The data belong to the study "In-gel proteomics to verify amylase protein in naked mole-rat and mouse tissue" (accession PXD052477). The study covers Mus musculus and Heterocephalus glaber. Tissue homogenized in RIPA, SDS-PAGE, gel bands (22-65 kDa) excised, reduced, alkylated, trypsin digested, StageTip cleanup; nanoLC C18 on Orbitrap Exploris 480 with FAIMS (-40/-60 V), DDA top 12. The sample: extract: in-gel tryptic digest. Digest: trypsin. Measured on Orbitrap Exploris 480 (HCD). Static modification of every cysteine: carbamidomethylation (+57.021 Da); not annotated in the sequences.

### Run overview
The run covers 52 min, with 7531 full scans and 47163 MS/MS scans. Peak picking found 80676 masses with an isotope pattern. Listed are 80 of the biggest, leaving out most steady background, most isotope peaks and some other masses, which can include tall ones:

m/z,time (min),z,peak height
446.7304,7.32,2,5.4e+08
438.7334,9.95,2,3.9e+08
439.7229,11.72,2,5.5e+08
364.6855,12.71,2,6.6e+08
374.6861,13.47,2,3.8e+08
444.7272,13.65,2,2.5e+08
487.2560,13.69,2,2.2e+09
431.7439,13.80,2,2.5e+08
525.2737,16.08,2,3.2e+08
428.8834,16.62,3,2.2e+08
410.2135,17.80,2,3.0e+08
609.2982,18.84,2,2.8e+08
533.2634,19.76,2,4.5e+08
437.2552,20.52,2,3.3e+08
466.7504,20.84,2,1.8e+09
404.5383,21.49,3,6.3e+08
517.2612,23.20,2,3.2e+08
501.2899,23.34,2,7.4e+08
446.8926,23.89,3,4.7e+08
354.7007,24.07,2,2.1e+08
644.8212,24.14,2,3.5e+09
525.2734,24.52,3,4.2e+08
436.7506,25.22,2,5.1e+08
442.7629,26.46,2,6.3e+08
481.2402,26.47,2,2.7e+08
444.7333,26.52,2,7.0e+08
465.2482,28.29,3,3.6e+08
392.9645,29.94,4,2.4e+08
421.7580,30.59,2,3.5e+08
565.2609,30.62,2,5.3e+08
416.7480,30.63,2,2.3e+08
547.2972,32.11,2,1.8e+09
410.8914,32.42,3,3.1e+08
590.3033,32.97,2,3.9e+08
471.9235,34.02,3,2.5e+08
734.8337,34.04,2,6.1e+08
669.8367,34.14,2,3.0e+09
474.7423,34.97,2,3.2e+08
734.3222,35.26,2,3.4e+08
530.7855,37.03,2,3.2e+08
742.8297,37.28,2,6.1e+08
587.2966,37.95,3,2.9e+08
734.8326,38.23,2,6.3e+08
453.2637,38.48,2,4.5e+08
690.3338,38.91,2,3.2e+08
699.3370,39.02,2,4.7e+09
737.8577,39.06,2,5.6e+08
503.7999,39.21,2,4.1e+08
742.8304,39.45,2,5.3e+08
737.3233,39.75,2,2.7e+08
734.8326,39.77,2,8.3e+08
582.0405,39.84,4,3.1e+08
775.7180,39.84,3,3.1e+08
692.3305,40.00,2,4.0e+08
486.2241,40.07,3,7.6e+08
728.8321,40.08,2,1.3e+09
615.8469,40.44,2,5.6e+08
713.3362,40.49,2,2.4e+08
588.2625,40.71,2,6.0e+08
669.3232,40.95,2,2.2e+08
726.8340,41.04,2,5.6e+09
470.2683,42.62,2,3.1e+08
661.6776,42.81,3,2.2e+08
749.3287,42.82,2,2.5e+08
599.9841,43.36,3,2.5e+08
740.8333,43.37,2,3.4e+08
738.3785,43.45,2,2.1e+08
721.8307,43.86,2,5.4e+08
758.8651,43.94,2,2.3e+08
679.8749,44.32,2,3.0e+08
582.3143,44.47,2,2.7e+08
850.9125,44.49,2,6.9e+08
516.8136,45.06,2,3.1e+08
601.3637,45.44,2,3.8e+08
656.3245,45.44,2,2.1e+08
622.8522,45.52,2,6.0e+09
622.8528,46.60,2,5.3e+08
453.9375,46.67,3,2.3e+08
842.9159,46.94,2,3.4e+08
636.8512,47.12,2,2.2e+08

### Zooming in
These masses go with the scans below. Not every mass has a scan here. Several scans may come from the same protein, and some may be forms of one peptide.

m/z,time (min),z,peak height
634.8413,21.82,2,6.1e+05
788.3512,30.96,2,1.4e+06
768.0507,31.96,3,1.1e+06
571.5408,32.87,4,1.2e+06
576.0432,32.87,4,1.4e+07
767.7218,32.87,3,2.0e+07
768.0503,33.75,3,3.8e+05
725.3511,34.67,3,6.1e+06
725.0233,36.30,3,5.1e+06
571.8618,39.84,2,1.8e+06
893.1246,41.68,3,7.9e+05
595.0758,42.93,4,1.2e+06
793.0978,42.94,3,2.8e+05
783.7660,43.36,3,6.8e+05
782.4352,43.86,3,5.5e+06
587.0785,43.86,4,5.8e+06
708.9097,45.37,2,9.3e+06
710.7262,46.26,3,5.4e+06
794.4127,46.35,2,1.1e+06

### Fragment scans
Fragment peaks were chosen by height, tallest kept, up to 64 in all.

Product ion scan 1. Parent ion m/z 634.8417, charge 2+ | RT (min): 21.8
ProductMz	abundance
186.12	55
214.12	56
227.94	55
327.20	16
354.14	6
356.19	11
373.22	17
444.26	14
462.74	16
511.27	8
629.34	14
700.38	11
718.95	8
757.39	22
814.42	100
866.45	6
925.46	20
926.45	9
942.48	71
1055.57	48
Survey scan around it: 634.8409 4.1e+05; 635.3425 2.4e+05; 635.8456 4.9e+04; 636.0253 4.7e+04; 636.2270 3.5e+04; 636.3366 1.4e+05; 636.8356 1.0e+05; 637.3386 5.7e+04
Sequence: NVLQGGAGQAPTR
Confidence: 99%
Source protein: Acetyl-CoA acetyltransferase, mitochondrial (ACAT1, A0A0P6JFX5, Heterocephalus glaber)
Fragment ions:
814.42 y9
942.48 y10
214.12 b2
186.12 a2
1055.57 y11
757.39 y8
925.46 y10-NH3
373.22 y3
327.20 b3
462.74 y10-H2O++
629.34 y6
444.26 y4
356.19 y3-NH3
700.38 y7

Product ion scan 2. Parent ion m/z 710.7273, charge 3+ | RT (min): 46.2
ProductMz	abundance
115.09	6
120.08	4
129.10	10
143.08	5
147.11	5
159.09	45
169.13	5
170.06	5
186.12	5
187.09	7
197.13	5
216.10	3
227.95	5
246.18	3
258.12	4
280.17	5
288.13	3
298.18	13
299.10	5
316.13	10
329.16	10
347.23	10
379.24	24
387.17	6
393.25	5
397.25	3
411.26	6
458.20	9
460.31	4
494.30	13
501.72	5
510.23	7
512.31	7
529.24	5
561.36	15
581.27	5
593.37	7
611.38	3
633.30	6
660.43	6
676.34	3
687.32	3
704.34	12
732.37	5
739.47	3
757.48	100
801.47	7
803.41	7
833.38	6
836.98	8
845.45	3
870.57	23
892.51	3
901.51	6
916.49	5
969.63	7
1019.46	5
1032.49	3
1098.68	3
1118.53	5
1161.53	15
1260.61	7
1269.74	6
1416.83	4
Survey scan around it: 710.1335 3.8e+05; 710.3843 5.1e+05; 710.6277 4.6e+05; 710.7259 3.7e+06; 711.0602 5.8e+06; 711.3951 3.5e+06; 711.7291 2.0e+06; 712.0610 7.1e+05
Sequence: AAWEAGKFGNEVIPVTITVK
Confidence: 99%
Source protein: Acetyl-CoA acetyltransferase, mitochondrial (ACAT1, A0A0P6JFX5, Heterocephalus glaber)
Fragment ions:
757.48 y7
159.09 immonium W
379.24 y7++
870.57 y8
561.36 y5
1161.53 b11
298.18 internal PVT
316.13 internal WE
347.23 y3
329.16 b3
129.10 y1-H2O
458.20 b4
836.98 y16++
969.63 y9
512.31 internal PVTIT
801.47 y15++
1260.61 b12
660.43 y6
115.09 a2
387.17 internal AWE
1269.74 y12
411.26 internal IPVT
901.51 y17++
280.17 internal PVT-H2O
197.13 internal PV
529.24 b5
581.27 b11++
147.11 y1
169.13 internal PV-CO
186.12 internal GK
143.08 b2
460.31 y4
258.12 internal AW
120.08 immonium F
892.51 y17-H2O++
1098.68 y10
739.47 y7-H2O
1032.49 b10
288.13 internal WE-CO
611.38 internal PVTITV
246.18 y2

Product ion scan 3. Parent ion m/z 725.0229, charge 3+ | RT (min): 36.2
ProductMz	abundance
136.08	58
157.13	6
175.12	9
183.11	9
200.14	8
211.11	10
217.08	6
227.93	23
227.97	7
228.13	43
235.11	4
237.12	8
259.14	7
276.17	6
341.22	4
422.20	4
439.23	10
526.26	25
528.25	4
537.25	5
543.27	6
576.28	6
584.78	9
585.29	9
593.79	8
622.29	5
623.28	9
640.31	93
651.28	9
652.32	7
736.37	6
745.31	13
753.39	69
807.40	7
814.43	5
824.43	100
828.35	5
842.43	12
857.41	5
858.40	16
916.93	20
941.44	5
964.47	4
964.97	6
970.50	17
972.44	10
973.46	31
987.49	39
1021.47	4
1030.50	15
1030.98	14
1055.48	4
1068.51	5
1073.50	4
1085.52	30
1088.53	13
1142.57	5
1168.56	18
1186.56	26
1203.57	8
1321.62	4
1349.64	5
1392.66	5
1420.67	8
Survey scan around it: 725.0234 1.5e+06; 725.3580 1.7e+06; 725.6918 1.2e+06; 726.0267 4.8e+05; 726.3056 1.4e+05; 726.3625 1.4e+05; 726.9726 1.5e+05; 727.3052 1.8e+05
Sequence: LNITRDEQDTYAINSYTR
Confidence: 99%
Source protein: Acetyl-CoA acetyltransferase, mitochondrial (ACAT1, A0A0P6JFX5, Heterocephalus glaber)
Fragment ions:
824.43 y7
640.31 y5
753.39 y6
136.08 immonium Y
228.13 b2
987.49 y8
973.46 y16++
1085.52 b9
1186.56 b10
526.26 y4
916.93 y15++
1168.56 b10-H2O
970.50 b8
1030.50 y17++
1088.53 y9
842.43 b7
439.23 y3
211.11 b2-NH3
623.28 y5-NH3
585.29 b10-NH3++
584.78 b10-H2O++
175.12 y1
1203.57 y10
1420.67 b12
593.79 b10++
200.14 a2
259.14 y2-NH3
807.40 y7-NH3
964.97 y16-NH3++
543.27 b9++
217.08 internal DT
276.17 y2
736.37 y6-NH3
622.29 y5-H2O
1068.51 b9-NH3
1349.64 b11
857.41 y14-H2O++
964.47 y16-H2O++
1021.47 y17-H2O++
235.11 internal YA
422.20 y3-NH3
341.22 b3

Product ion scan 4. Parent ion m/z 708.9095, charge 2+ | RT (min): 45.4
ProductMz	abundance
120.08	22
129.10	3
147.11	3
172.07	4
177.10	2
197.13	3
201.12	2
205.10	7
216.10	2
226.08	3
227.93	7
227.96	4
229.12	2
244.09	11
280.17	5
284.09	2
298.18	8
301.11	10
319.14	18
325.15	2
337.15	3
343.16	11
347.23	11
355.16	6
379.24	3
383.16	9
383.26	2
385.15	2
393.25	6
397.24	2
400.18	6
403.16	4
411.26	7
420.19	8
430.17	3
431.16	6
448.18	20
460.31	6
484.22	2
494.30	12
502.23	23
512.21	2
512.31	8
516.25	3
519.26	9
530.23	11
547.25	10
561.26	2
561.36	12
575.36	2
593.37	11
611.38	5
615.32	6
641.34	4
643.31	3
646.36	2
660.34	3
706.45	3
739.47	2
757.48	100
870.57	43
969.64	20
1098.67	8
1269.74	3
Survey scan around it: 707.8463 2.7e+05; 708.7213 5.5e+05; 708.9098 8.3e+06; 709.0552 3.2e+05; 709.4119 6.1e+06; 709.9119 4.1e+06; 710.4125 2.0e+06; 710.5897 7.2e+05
Compared with scan 2, the neutral mass is about 713.36 Da lighter. Recurring here: that scan's y4, y5, y7, y7++, y8, y9, y10 and y12. Moved by the same mass: that scan's b10 to 319.14 (b3 here), b11 to 448.18 (b4 here), b12 to 547.25 (b5 here).
Sequence: FGNEVIPVTITVK
Confidence: 99%
Source protein: Acetyl-CoA acetyltransferase, mitochondrial (ACAT1, A0A0P6JFX5, Heterocephalus glaber)
Fragment ions:
757.48 y7
870.57 y8
120.08 immonium F
969.64 y9
448.18 b4
319.14 b3
561.36 y5
530.23 b5-NH3
244.09 internal NE
347.23 y3
343.16 internal NEV
547.25 b5
301.11 internal GNE
519.26 a5
298.18 internal PVT
512.31 internal PVTIT
420.19 a4
1098.67 y10
205.10 b2
411.26 internal IPVT
431.16 b4-NH3
400.18 internal GNEV
460.31 y4
611.38 internal PVTITV
280.17 internal PVT-H2O
172.07 internal GN
430.17 b4-H2O
379.24 y7++
643.31 b6-NH3
129.10 y1-H2O
147.11 y1
226.08 internal NE-H2O
197.13 internal PV
660.34 b6
1269.74 y12
325.15 internal NEV-H2O
739.47 y7-H2O
201.12 internal VT
216.10 internal NE-CO
229.12 internal EV
177.10 a2

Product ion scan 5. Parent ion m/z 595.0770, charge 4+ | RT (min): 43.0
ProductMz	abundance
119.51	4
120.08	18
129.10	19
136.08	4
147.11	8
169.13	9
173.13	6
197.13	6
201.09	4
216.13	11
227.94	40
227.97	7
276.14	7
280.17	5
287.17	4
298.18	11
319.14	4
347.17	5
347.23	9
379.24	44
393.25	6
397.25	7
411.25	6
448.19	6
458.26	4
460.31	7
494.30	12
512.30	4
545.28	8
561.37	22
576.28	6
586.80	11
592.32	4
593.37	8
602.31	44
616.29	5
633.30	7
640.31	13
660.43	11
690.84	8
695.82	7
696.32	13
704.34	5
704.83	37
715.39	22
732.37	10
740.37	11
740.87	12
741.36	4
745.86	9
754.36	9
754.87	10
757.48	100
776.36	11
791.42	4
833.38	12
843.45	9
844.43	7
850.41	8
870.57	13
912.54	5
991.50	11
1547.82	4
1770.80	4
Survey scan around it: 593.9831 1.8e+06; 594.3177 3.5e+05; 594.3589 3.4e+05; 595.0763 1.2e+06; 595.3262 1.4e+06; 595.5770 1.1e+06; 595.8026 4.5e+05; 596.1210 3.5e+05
Against scan 2, the neutral mass is about 247.12 Da heavier. Recurring here: that scan's y1, y3, y4, y5, y6, y7, y7++ and y8. Moved by the same mass, divided by the ion's charge: that scan's b3 to 576.28 (b5 here), b5 to 776.36 (b7 here), b11++ to 704.83 (b13++ here).
Sequence: SKAAW(diox)EAGKFGNEVIPVTITVK
Confidence: 85%
Source protein: Acetyl-CoA acetyltransferase, mitochondrial (ACAT1, A0A0P6JFX5, Heterocephalus glaber)
Fragment ions:
757.48 y7
379.24 y7++
704.83 b13++
561.37 y5
129.10 y1-H2O
120.08 immonium F
870.57 y8
640.31 b12++
696.32 b13-NH3++
833.38 b8
216.13 b2
776.36 b7
660.43 y6
298.18 internal PVT
754.87 b14++ M+1
347.23 y3
169.13 internal PV-CO
754.36 b14++
745.86 b14-NH3++
147.11 y1
460.31 y4
695.82 b13-H2O++
197.13 internal PV
576.28 b5
448.19 internal FGNE
280.17 internal PVT-H2O
201.09 internal EA
319.14 internal FGN
512.30 internal PVTIT
287.17 b3

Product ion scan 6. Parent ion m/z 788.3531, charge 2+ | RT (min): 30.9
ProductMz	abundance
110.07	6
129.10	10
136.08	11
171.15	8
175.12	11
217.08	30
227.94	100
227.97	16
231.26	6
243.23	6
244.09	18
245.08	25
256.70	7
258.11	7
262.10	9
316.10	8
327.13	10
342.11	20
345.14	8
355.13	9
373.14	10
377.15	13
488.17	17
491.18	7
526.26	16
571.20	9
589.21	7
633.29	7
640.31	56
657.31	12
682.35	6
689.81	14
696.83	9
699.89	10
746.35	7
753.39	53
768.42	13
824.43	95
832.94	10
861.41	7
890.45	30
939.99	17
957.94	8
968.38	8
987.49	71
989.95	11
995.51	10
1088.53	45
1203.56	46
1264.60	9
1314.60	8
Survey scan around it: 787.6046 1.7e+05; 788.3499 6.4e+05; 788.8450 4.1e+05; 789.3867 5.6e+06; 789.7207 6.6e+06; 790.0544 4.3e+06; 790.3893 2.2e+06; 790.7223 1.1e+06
Relative to scan 3, this peptide measures about 597.36 Da lighter. Recurring here: that scan's y1, y4, y5, y6, y7, y8, y9 and y10. Shifted by that mass: scan 3's b7 to 245.08 (b2 here), b10 to 589.21 (b5 here).
Sequence: DEQDTYAINSYTR
Confidence: 99%
Source protein: Acetyl-CoA acetyltransferase, mitochondrial (ACAT1, A0A0P6JFX5, Heterocephalus glaber)
Fragment ions:
824.43 y7
987.49 y8
640.31 y5
753.39 y6
1203.56 y10
1088.53 y9
217.08 a2
245.08 b2
244.09 internal QD
526.26 y4
657.31 y11-H2O++
136.08 immonium Y
175.12 y1
373.14 b3
355.13 b3-H2O
571.20 b5-H2O
1314.60 y11-NH3
345.14 a3
589.21 b5
258.11 internal EQ

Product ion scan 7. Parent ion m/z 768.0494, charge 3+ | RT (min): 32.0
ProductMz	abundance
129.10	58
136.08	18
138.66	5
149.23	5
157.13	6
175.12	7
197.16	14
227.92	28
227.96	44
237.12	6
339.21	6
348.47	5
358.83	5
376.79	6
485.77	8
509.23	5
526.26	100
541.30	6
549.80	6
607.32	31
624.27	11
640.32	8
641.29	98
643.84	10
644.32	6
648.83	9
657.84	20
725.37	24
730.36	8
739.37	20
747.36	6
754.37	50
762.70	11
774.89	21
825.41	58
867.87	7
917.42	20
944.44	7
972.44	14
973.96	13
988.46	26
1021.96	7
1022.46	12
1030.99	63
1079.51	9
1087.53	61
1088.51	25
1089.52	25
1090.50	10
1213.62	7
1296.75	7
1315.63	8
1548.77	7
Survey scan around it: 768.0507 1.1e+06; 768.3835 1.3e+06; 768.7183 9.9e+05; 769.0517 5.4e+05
Sequence: KLNITRDEQDTYAIN(deam)SYTR
Confidence: 99%
Source protein: Acetyl-CoA acetyltransferase, mitochondrial (ACAT1, A0A0P6JFX5, Heterocephalus glaber)
Fragment ions:
526.26 y4
641.29 y5
1030.99 y17++
1087.53 y18++
825.41 y7
754.37 y6
607.32 b10++
988.46 y8
1089.52 y9
774.89 b13++
657.84 b11++
739.37 b12++
917.42 y15++
136.08 immonium Y
973.96 y16++
1022.46 y17-NH3++
624.27 y5-NH3
648.83 b11-H2O++
485.77 b8++
730.36 b12-H2O++
175.12 y1
1548.77 b13
1213.62 b10
549.80 b9++

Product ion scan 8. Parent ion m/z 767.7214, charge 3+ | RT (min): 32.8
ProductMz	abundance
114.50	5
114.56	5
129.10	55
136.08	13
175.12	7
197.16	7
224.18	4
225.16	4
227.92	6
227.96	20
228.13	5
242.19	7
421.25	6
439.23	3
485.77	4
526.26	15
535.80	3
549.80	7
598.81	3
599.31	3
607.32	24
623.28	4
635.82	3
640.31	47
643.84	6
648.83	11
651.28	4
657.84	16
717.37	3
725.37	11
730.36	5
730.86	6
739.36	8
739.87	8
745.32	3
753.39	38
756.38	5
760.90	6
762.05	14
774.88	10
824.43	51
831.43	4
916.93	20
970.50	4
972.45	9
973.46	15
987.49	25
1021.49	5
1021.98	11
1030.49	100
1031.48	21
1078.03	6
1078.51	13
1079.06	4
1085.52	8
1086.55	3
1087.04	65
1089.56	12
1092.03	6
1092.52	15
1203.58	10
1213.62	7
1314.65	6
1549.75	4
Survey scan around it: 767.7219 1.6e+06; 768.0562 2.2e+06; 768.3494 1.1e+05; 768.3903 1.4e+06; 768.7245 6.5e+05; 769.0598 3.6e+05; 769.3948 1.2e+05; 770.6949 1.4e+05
Compared with scan 7, the neutral mass is about 0.98 Da lighter. The peaks in common include that scan's b9++, b10, b10++, b11++, b12++, b13++, y1 and y4. Moved by the same mass, divided by the ion's charge: that scan's y5 to 640.31, y6 to 753.39, y7 to 824.43, y8 to 987.49, y15++ to 916.93.
Sequence: KLNITRDEQDTYAINSYTR
Confidence: 99%
Source protein: Acetyl-CoA acetyltransferase, mitochondrial (ACAT1, A0A0P6JFX5, Heterocephalus glaber)
Fragment ions:
1030.49 y17++
1087.04 y18++
824.43 y7
640.31 y5
753.39 y6
987.49 y8
607.32 b10++
916.93 y15++
657.84 b11++
973.46 y16++
526.26 y4
762.05 precursor-NH3+++
136.08 immonium Y
1078.51 y18-NH3++
648.83 b11-H2O++
1021.98 y17-NH3++
774.88 b13++
1203.58 y10
739.87 b12++ M+1
739.36 b12++
549.80 b9++
1213.62 b10
175.12 y1
242.19 b2
1078.03 y18-H2O++
1314.65 b11
730.86 b12-NH3++
421.25 b7++
228.13 internal LN
730.36 b12-H2O++
1021.49 y17-H2O++
225.16 b2-NH3
623.28 y5-NH3
224.18 b2-H2O
831.43 b14++
485.77 b8++
599.31 b10-NH3++ M+1
439.23 y3
598.81 b10-NH3++

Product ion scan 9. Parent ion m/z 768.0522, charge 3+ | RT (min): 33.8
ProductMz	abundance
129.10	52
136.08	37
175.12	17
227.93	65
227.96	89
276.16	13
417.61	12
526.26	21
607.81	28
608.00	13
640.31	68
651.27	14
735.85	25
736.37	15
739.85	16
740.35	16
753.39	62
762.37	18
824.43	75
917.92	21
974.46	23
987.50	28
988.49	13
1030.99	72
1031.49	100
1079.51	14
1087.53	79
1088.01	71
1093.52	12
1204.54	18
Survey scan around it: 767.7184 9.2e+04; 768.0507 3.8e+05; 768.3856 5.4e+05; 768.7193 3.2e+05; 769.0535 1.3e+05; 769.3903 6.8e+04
Same precursor as scan 7, but 2 min later. A modification may sit on another residue here, which would move the fragments between the two sites. The peaks in common include scan 7's y1, y4, y17++ and y18++.
Sequence: KLN(deam)ITRDEQDTYAINSYTR
Confidence: 55%
Runners-up: KLNITRDEQ(deam)DTYAINSYTR (prob. 35%)
The site of the modification is ambiguous.
Source protein: Acetyl-CoA acetyltransferase, mitochondrial (ACAT1, A0A0P6JFX5, Heterocephalus glaber)
Fragment ions (first sequence):
1031.49 y17++ M+1
1087.53 y18++
824.43 y7
1030.99 y17++
640.31 y5
753.39 y6
136.08 immonium Y
607.81 b10++
987.50 y8
526.26 y4
762.37 precursor-NH3+++
175.12 y1
739.85 b12++
740.35 b12++ M+1
736.37 y6-NH3
276.16 y2

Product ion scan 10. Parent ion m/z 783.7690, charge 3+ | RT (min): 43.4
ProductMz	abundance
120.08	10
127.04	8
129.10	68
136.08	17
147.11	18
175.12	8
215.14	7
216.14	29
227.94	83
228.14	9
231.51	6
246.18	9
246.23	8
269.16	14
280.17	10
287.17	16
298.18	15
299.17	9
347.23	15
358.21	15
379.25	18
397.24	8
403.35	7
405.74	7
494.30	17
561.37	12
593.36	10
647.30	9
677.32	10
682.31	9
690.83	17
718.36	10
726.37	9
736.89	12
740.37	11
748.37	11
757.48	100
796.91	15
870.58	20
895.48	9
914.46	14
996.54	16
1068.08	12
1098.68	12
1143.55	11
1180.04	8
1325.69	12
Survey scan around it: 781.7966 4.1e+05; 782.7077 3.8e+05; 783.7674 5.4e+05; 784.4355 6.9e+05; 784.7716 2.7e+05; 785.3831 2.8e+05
Relative to scan 5, this peptide measures about 27.99 Da lighter. The peaks in common include scan 5's b2, b3, y1, y3, y5, y7, y7++ and y8. Shifted by that mass, divided by the ion's charge: that scan's b7 to 748.37, b13++ to 690.83, b14++ to 740.37.
Sequence: SKAAW(kyn)EAGKFGNEVIPVTITVK
Confidence: 85%
Source protein: Acetyl-CoA acetyltransferase, mitochondrial (ACAT1, A0A0P6JFX5, Heterocephalus glaber)
Fragment ions:
757.48 y7
129.10 y1-H2O
216.14 b2
870.58 y8
379.25 y7++
147.11 y1
690.83 b13++
996.54 y18++
287.17 b3
298.18 internal PVT
796.91 b15++
347.23 y3
358.21 b4
269.16 b3-H2O
561.37 y5
1098.68 y10
740.37 b14++
748.37 b7
280.17 internal PVT-H2O
677.32 b6
120.08 immonium F
682.31 b13-NH3++
246.18 y2
215.14 internal TI

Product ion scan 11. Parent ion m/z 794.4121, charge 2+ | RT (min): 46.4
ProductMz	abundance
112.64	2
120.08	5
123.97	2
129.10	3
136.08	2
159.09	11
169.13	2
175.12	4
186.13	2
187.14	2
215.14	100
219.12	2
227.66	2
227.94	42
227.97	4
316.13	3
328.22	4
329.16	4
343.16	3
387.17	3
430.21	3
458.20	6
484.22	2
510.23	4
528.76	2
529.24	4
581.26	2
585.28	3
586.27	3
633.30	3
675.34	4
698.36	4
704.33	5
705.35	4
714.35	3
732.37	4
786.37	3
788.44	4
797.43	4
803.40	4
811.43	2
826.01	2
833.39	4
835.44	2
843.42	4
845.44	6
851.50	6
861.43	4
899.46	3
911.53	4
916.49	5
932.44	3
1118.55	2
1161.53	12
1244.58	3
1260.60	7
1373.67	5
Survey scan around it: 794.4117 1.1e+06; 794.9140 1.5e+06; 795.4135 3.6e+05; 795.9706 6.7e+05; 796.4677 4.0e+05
Relative to scan 2, the neutral mass is about 542.35 Da lighter. Recurring here: that scan's b3, b4, b5, b11, b11++ and b12. Shifted by that mass: scan 2's y7 to 215.14 (y2 here), y8 to 328.22 (y3 here).
Sequence: AAWEAGKFGNEVIPV
Confidence: 99%
Source protein: Acetyl-CoA acetyltransferase, mitochondrial (ACAT1, A0A0P6JFX5, Heterocephalus glaber)
Fragment ions:
215.14 y2
1161.53 b11
159.09 immonium W
1260.60 b12
458.20 b4
1373.67 b13
120.08 immonium F
529.24 b5
328.22 y3
861.43 b8
329.16 b3
843.42 b8-H2O
714.35 b7
430.21 a4
586.27 b6
316.13 internal WE
581.26 b11++

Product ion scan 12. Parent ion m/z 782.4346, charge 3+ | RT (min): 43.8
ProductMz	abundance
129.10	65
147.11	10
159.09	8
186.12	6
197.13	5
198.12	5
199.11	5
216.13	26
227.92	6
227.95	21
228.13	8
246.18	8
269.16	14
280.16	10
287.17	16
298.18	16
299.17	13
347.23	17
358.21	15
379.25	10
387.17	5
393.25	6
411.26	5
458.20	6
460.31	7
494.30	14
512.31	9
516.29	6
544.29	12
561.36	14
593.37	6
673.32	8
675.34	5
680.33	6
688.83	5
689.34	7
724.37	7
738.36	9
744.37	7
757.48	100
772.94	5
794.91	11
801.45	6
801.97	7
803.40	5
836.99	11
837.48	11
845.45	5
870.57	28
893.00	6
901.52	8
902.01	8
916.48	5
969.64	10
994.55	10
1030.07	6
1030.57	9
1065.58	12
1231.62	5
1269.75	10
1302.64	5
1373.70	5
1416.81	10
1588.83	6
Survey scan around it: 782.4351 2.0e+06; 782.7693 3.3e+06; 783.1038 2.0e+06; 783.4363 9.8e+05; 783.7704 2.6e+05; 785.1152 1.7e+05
Relative to scan 10, the neutral mass is about 4.00 Da lighter. Shared peaks include that scan's b4, y1, y2, y3, y5, y7, y7++ and y8. Moved by the same mass, divided by the ion's charge: that scan's b6 to 673.32, b7 to 744.37, b13++ to 688.83, b14++ to 738.36, b15++ to 794.91.
Sequence: SKAAWEAGKFGNEVIPVTITVK
Confidence: 99%
Source protein: Acetyl-CoA acetyltransferase, mitochondrial (ACAT1, A0A0P6JFX5, Heterocephalus glaber)
Fragment ions:
757.48 y7
129.10 y1-H2O
870.57 y8
216.13 b2
347.23 y3
298.18 internal PVT
287.17 b3
358.21 b4
561.36 y5
269.16 b3-H2O
544.29 b5
1065.58 y20++
794.91 b15++
836.99 y16++
1269.75 y12
280.16 internal PVT-H2O
994.55 y18++
969.64 y9
1416.81 y13
379.25 y7++
147.11 y1
1030.57 y19++ M+1
738.36 b14++
901.52 y17++
673.32 b6
159.09 immonium W
246.18 y2
744.37 b7
689.34 b13++ M+1
460.31 y4
186.12 internal GK
1588.83 b15
516.29 a5
680.33 b13-NH3++
458.20 internal AAWE
1030.07 y19++
893.00 y17-NH3++
411.26 internal IPVT
688.83 b13++
387.17 internal AWE
197.13 internal PV
199.11 b2-NH3
198.12 b2-H2O
772.94 y14++

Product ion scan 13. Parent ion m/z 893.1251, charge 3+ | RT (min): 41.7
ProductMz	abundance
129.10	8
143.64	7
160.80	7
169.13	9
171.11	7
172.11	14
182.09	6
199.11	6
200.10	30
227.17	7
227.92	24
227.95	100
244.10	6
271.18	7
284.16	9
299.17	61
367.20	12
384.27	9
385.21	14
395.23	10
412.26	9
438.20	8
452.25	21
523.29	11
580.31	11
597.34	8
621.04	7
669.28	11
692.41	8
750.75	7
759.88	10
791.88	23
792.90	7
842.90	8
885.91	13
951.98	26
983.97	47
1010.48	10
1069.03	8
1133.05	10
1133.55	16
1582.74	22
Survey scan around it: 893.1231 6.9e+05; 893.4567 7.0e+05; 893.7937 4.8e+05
Sequence: QAVLGAGLPVSTPCTTINKVCASGM(ox)K picked at isotope +1
Confidence: 90%
Source protein: Acetyl-CoA acetyltransferase, mitochondrial (ACAT1, A0A0P6JFX5, Heterocephalus glaber)
Fragment ions:
299.17 b3
983.97 y18++
200.10 b2
951.98 y18-CH4SO++
791.88 y14++
1582.74 y14
452.25 b5-NH3
1133.55 y22++ M+1
172.11 a2
385.21 internal PVST
885.91 y16++
523.29 b6-NH3
580.31 b7-NH3
669.28 y6
1133.05 y22++
1010.48 y9
759.88 y14-CH4SO++
395.23 b4-NH3
284.16 internal PVS
412.26 b4
438.20 y4
692.41 b8-H2O
597.34 b7
1069.03 y20++
129.10 y1-H2O
271.18 a3
171.11 internal AV
199.11 internal TP
182.09 b2-H2O

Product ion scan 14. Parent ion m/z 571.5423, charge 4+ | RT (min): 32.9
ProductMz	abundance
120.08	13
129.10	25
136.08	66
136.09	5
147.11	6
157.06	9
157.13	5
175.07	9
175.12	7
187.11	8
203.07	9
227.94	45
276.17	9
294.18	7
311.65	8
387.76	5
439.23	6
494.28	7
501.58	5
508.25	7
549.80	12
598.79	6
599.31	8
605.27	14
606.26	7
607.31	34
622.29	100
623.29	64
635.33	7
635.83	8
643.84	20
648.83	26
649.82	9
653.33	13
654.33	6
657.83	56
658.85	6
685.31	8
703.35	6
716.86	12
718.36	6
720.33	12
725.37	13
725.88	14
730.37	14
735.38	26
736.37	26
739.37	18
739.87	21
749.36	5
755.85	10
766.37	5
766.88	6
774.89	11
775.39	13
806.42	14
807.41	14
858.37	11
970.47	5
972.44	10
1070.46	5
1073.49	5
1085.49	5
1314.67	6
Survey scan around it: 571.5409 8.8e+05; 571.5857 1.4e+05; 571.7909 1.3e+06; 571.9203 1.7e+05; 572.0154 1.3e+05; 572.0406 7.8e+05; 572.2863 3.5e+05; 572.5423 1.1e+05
Against scan 8, this peptide measures about 18.00 Da lighter. The peaks in common include that scan's b9++, b10++, b11, b11++, b12++, b13++, y1 and y3. Shifted by that mass: scan 8's y4 to 508.25, y5 to 622.29, y6 to 735.38, y7 to 806.42.
Sequence: KLNITRDEQDTYAINS(-h2o)YTR
Confidence: 85%
Source protein: Acetyl-CoA acetyltransferase, mitochondrial (ACAT1, A0A0P6JFX5, Heterocephalus glaber)
Fragment ions:
622.29 y5
136.08 immonium Y
657.83 b11++
607.31 b10++
648.83 b11-H2O++
735.38 y6
739.87 b12++ M+1
739.37 b12++
730.37 b12-H2O++
605.27 y5-NH3
806.42 y7
775.39 b13++ M+1
549.80 b9++
774.89 b13++
276.17 y2
311.65 y5++
508.25 y4
175.12 y1
1314.67 b11
439.23 y3
718.36 y6-NH3
598.79 b10-NH3++
766.37 b13-NH3++

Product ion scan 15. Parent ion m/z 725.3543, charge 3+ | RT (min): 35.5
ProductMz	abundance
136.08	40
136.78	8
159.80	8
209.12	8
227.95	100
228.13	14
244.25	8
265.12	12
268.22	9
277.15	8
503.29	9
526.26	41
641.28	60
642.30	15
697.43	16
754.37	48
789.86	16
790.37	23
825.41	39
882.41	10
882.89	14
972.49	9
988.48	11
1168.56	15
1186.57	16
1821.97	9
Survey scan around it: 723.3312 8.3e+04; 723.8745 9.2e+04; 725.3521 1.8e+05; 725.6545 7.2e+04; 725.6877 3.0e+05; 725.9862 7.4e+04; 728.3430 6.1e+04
Compared with scan 3, this peptide measures about 0.99 Da heavier. Recurring here: scan 3's b2, b10 and y4. Moved by the same mass: that scan's y5 to 641.28, y6 to 754.37, y7 to 825.41, y8 to 988.48.
Sequence: LNITRDEQDTYAIN(deam)SYTR
Confidence: 90%
Source protein: Acetyl-CoA acetyltransferase, mitochondrial (ACAT1, A0A0P6JFX5, Heterocephalus glaber)
Fragment ions:
641.28 y5
754.37 y6
526.26 y4
136.08 immonium Y
825.41 y7
1186.57 b10
1168.56 b10-H2O
228.13 b2
265.12 internal TY
988.48 y8

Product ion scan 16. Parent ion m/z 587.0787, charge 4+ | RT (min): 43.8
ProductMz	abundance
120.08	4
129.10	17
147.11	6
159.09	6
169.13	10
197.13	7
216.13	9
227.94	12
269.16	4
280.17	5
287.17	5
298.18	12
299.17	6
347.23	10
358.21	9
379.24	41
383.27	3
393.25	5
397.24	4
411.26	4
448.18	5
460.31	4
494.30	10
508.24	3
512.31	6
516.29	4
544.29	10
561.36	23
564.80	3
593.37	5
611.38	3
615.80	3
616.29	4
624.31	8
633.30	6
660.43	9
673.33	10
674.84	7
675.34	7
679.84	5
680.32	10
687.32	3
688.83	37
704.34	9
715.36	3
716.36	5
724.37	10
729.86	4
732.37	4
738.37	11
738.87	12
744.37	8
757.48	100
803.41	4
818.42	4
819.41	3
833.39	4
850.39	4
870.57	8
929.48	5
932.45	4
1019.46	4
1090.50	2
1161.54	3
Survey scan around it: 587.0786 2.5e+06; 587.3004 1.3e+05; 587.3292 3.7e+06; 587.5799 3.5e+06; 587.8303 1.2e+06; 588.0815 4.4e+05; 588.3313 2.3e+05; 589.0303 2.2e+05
The same neutral mass as scan 12, at another charge and at about the same time. Shared peaks include scan 12's b14++, y1, y3, y4, y5, y7, y7++ and y8.
Sequence: SKAAWEAGKFGNEVIPVTITVK
Confidence: 99%
Source protein: Acetyl-CoA acetyltransferase, mitochondrial (ACAT1, A0A0P6JFX5, Heterocephalus glaber)
Fragment ions:
757.48 y7
379.24 y7++
688.83 b13++
561.36 y5
129.10 y1-H2O
738.87 b14++ M+1
298.18 internal PVT
738.37 b14++
680.32 b13-NH3++
544.29 b5
169.13 internal PV-CO
673.33 b6
347.23 y3
358.21 b4
660.43 y6
216.13 b2
870.57 y8
744.37 b7
624.31 b12++
197.13 internal PV
159.09 immonium W
512.31 internal PVTIT
147.11 y1
280.17 internal PVT-H2O
287.17 b3
448.18 internal FGNE
679.84 b13-H2O++
929.48 b9
120.08 immonium F
411.26 internal IPVT
516.29 a5
269.16 b3-H2O
729.86 b14-NH3++
460.31 y4
611.38 internal PVTITV
615.80 b12-NH3++

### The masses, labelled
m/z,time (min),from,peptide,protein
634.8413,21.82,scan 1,NVLQGGAGQAPTR,ACAT1
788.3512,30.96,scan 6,DEQDTYAINSYTR,ACAT1
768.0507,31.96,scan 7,KLNITRDEQDTYAIN(deam)SYTR,ACAT1
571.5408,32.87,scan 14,KLNITRDEQDTYAINS(-h2o)YTR,ACAT1
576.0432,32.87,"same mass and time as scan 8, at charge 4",KLNITRDEQDTYAINSYTR,ACAT1
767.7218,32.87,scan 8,KLNITRDEQDTYAINSYTR,ACAT1
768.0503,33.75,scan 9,KLN(deam)ITRDEQDTYAINSYTR (site uncertain),ACAT1
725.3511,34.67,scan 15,LNITRDEQDTYAIN(deam)SYTR,ACAT1
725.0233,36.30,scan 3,LNITRDEQDTYAINSYTR,ACAT1
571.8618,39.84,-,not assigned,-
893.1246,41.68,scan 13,QAVLGAGLPVSTPCTTINKVCASGM(ox)K picked at isotope +1,ACAT1
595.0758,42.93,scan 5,SKAAW(diox)EAGKFGNEVIPVTITVK,ACAT1
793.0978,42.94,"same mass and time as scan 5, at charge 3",SKAAW(diox)EAGKFGNEVIPVTITVK,ACAT1
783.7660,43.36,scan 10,SKAAW(kyn)EAGKFGNEVIPVTITVK,ACAT1
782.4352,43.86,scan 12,SKAAWEAGKFGNEVIPVTITVK,ACAT1
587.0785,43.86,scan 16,SKAAWEAGKFGNEVIPVTITVK,ACAT1
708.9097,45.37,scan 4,FGNEVIPVTITVK,ACAT1
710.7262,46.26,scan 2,AAWEAGKFGNEVIPVTITVK,ACAT1
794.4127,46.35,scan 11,AAWEAGKFGNEVIPV,ACAT1

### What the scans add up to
- Scans 1, 2, 3, 4, 5, 6, 7, 8, 9, 10, 11, 12, 13, 14, 15 and 16: 9 peptides of Acetyl-CoA acetyltransferase, mitochondrial (ACAT1, A0A0P6JFX5, Heterocephalus glaber). These scans cover residues 93-131 and 203-243 of its 427 residues.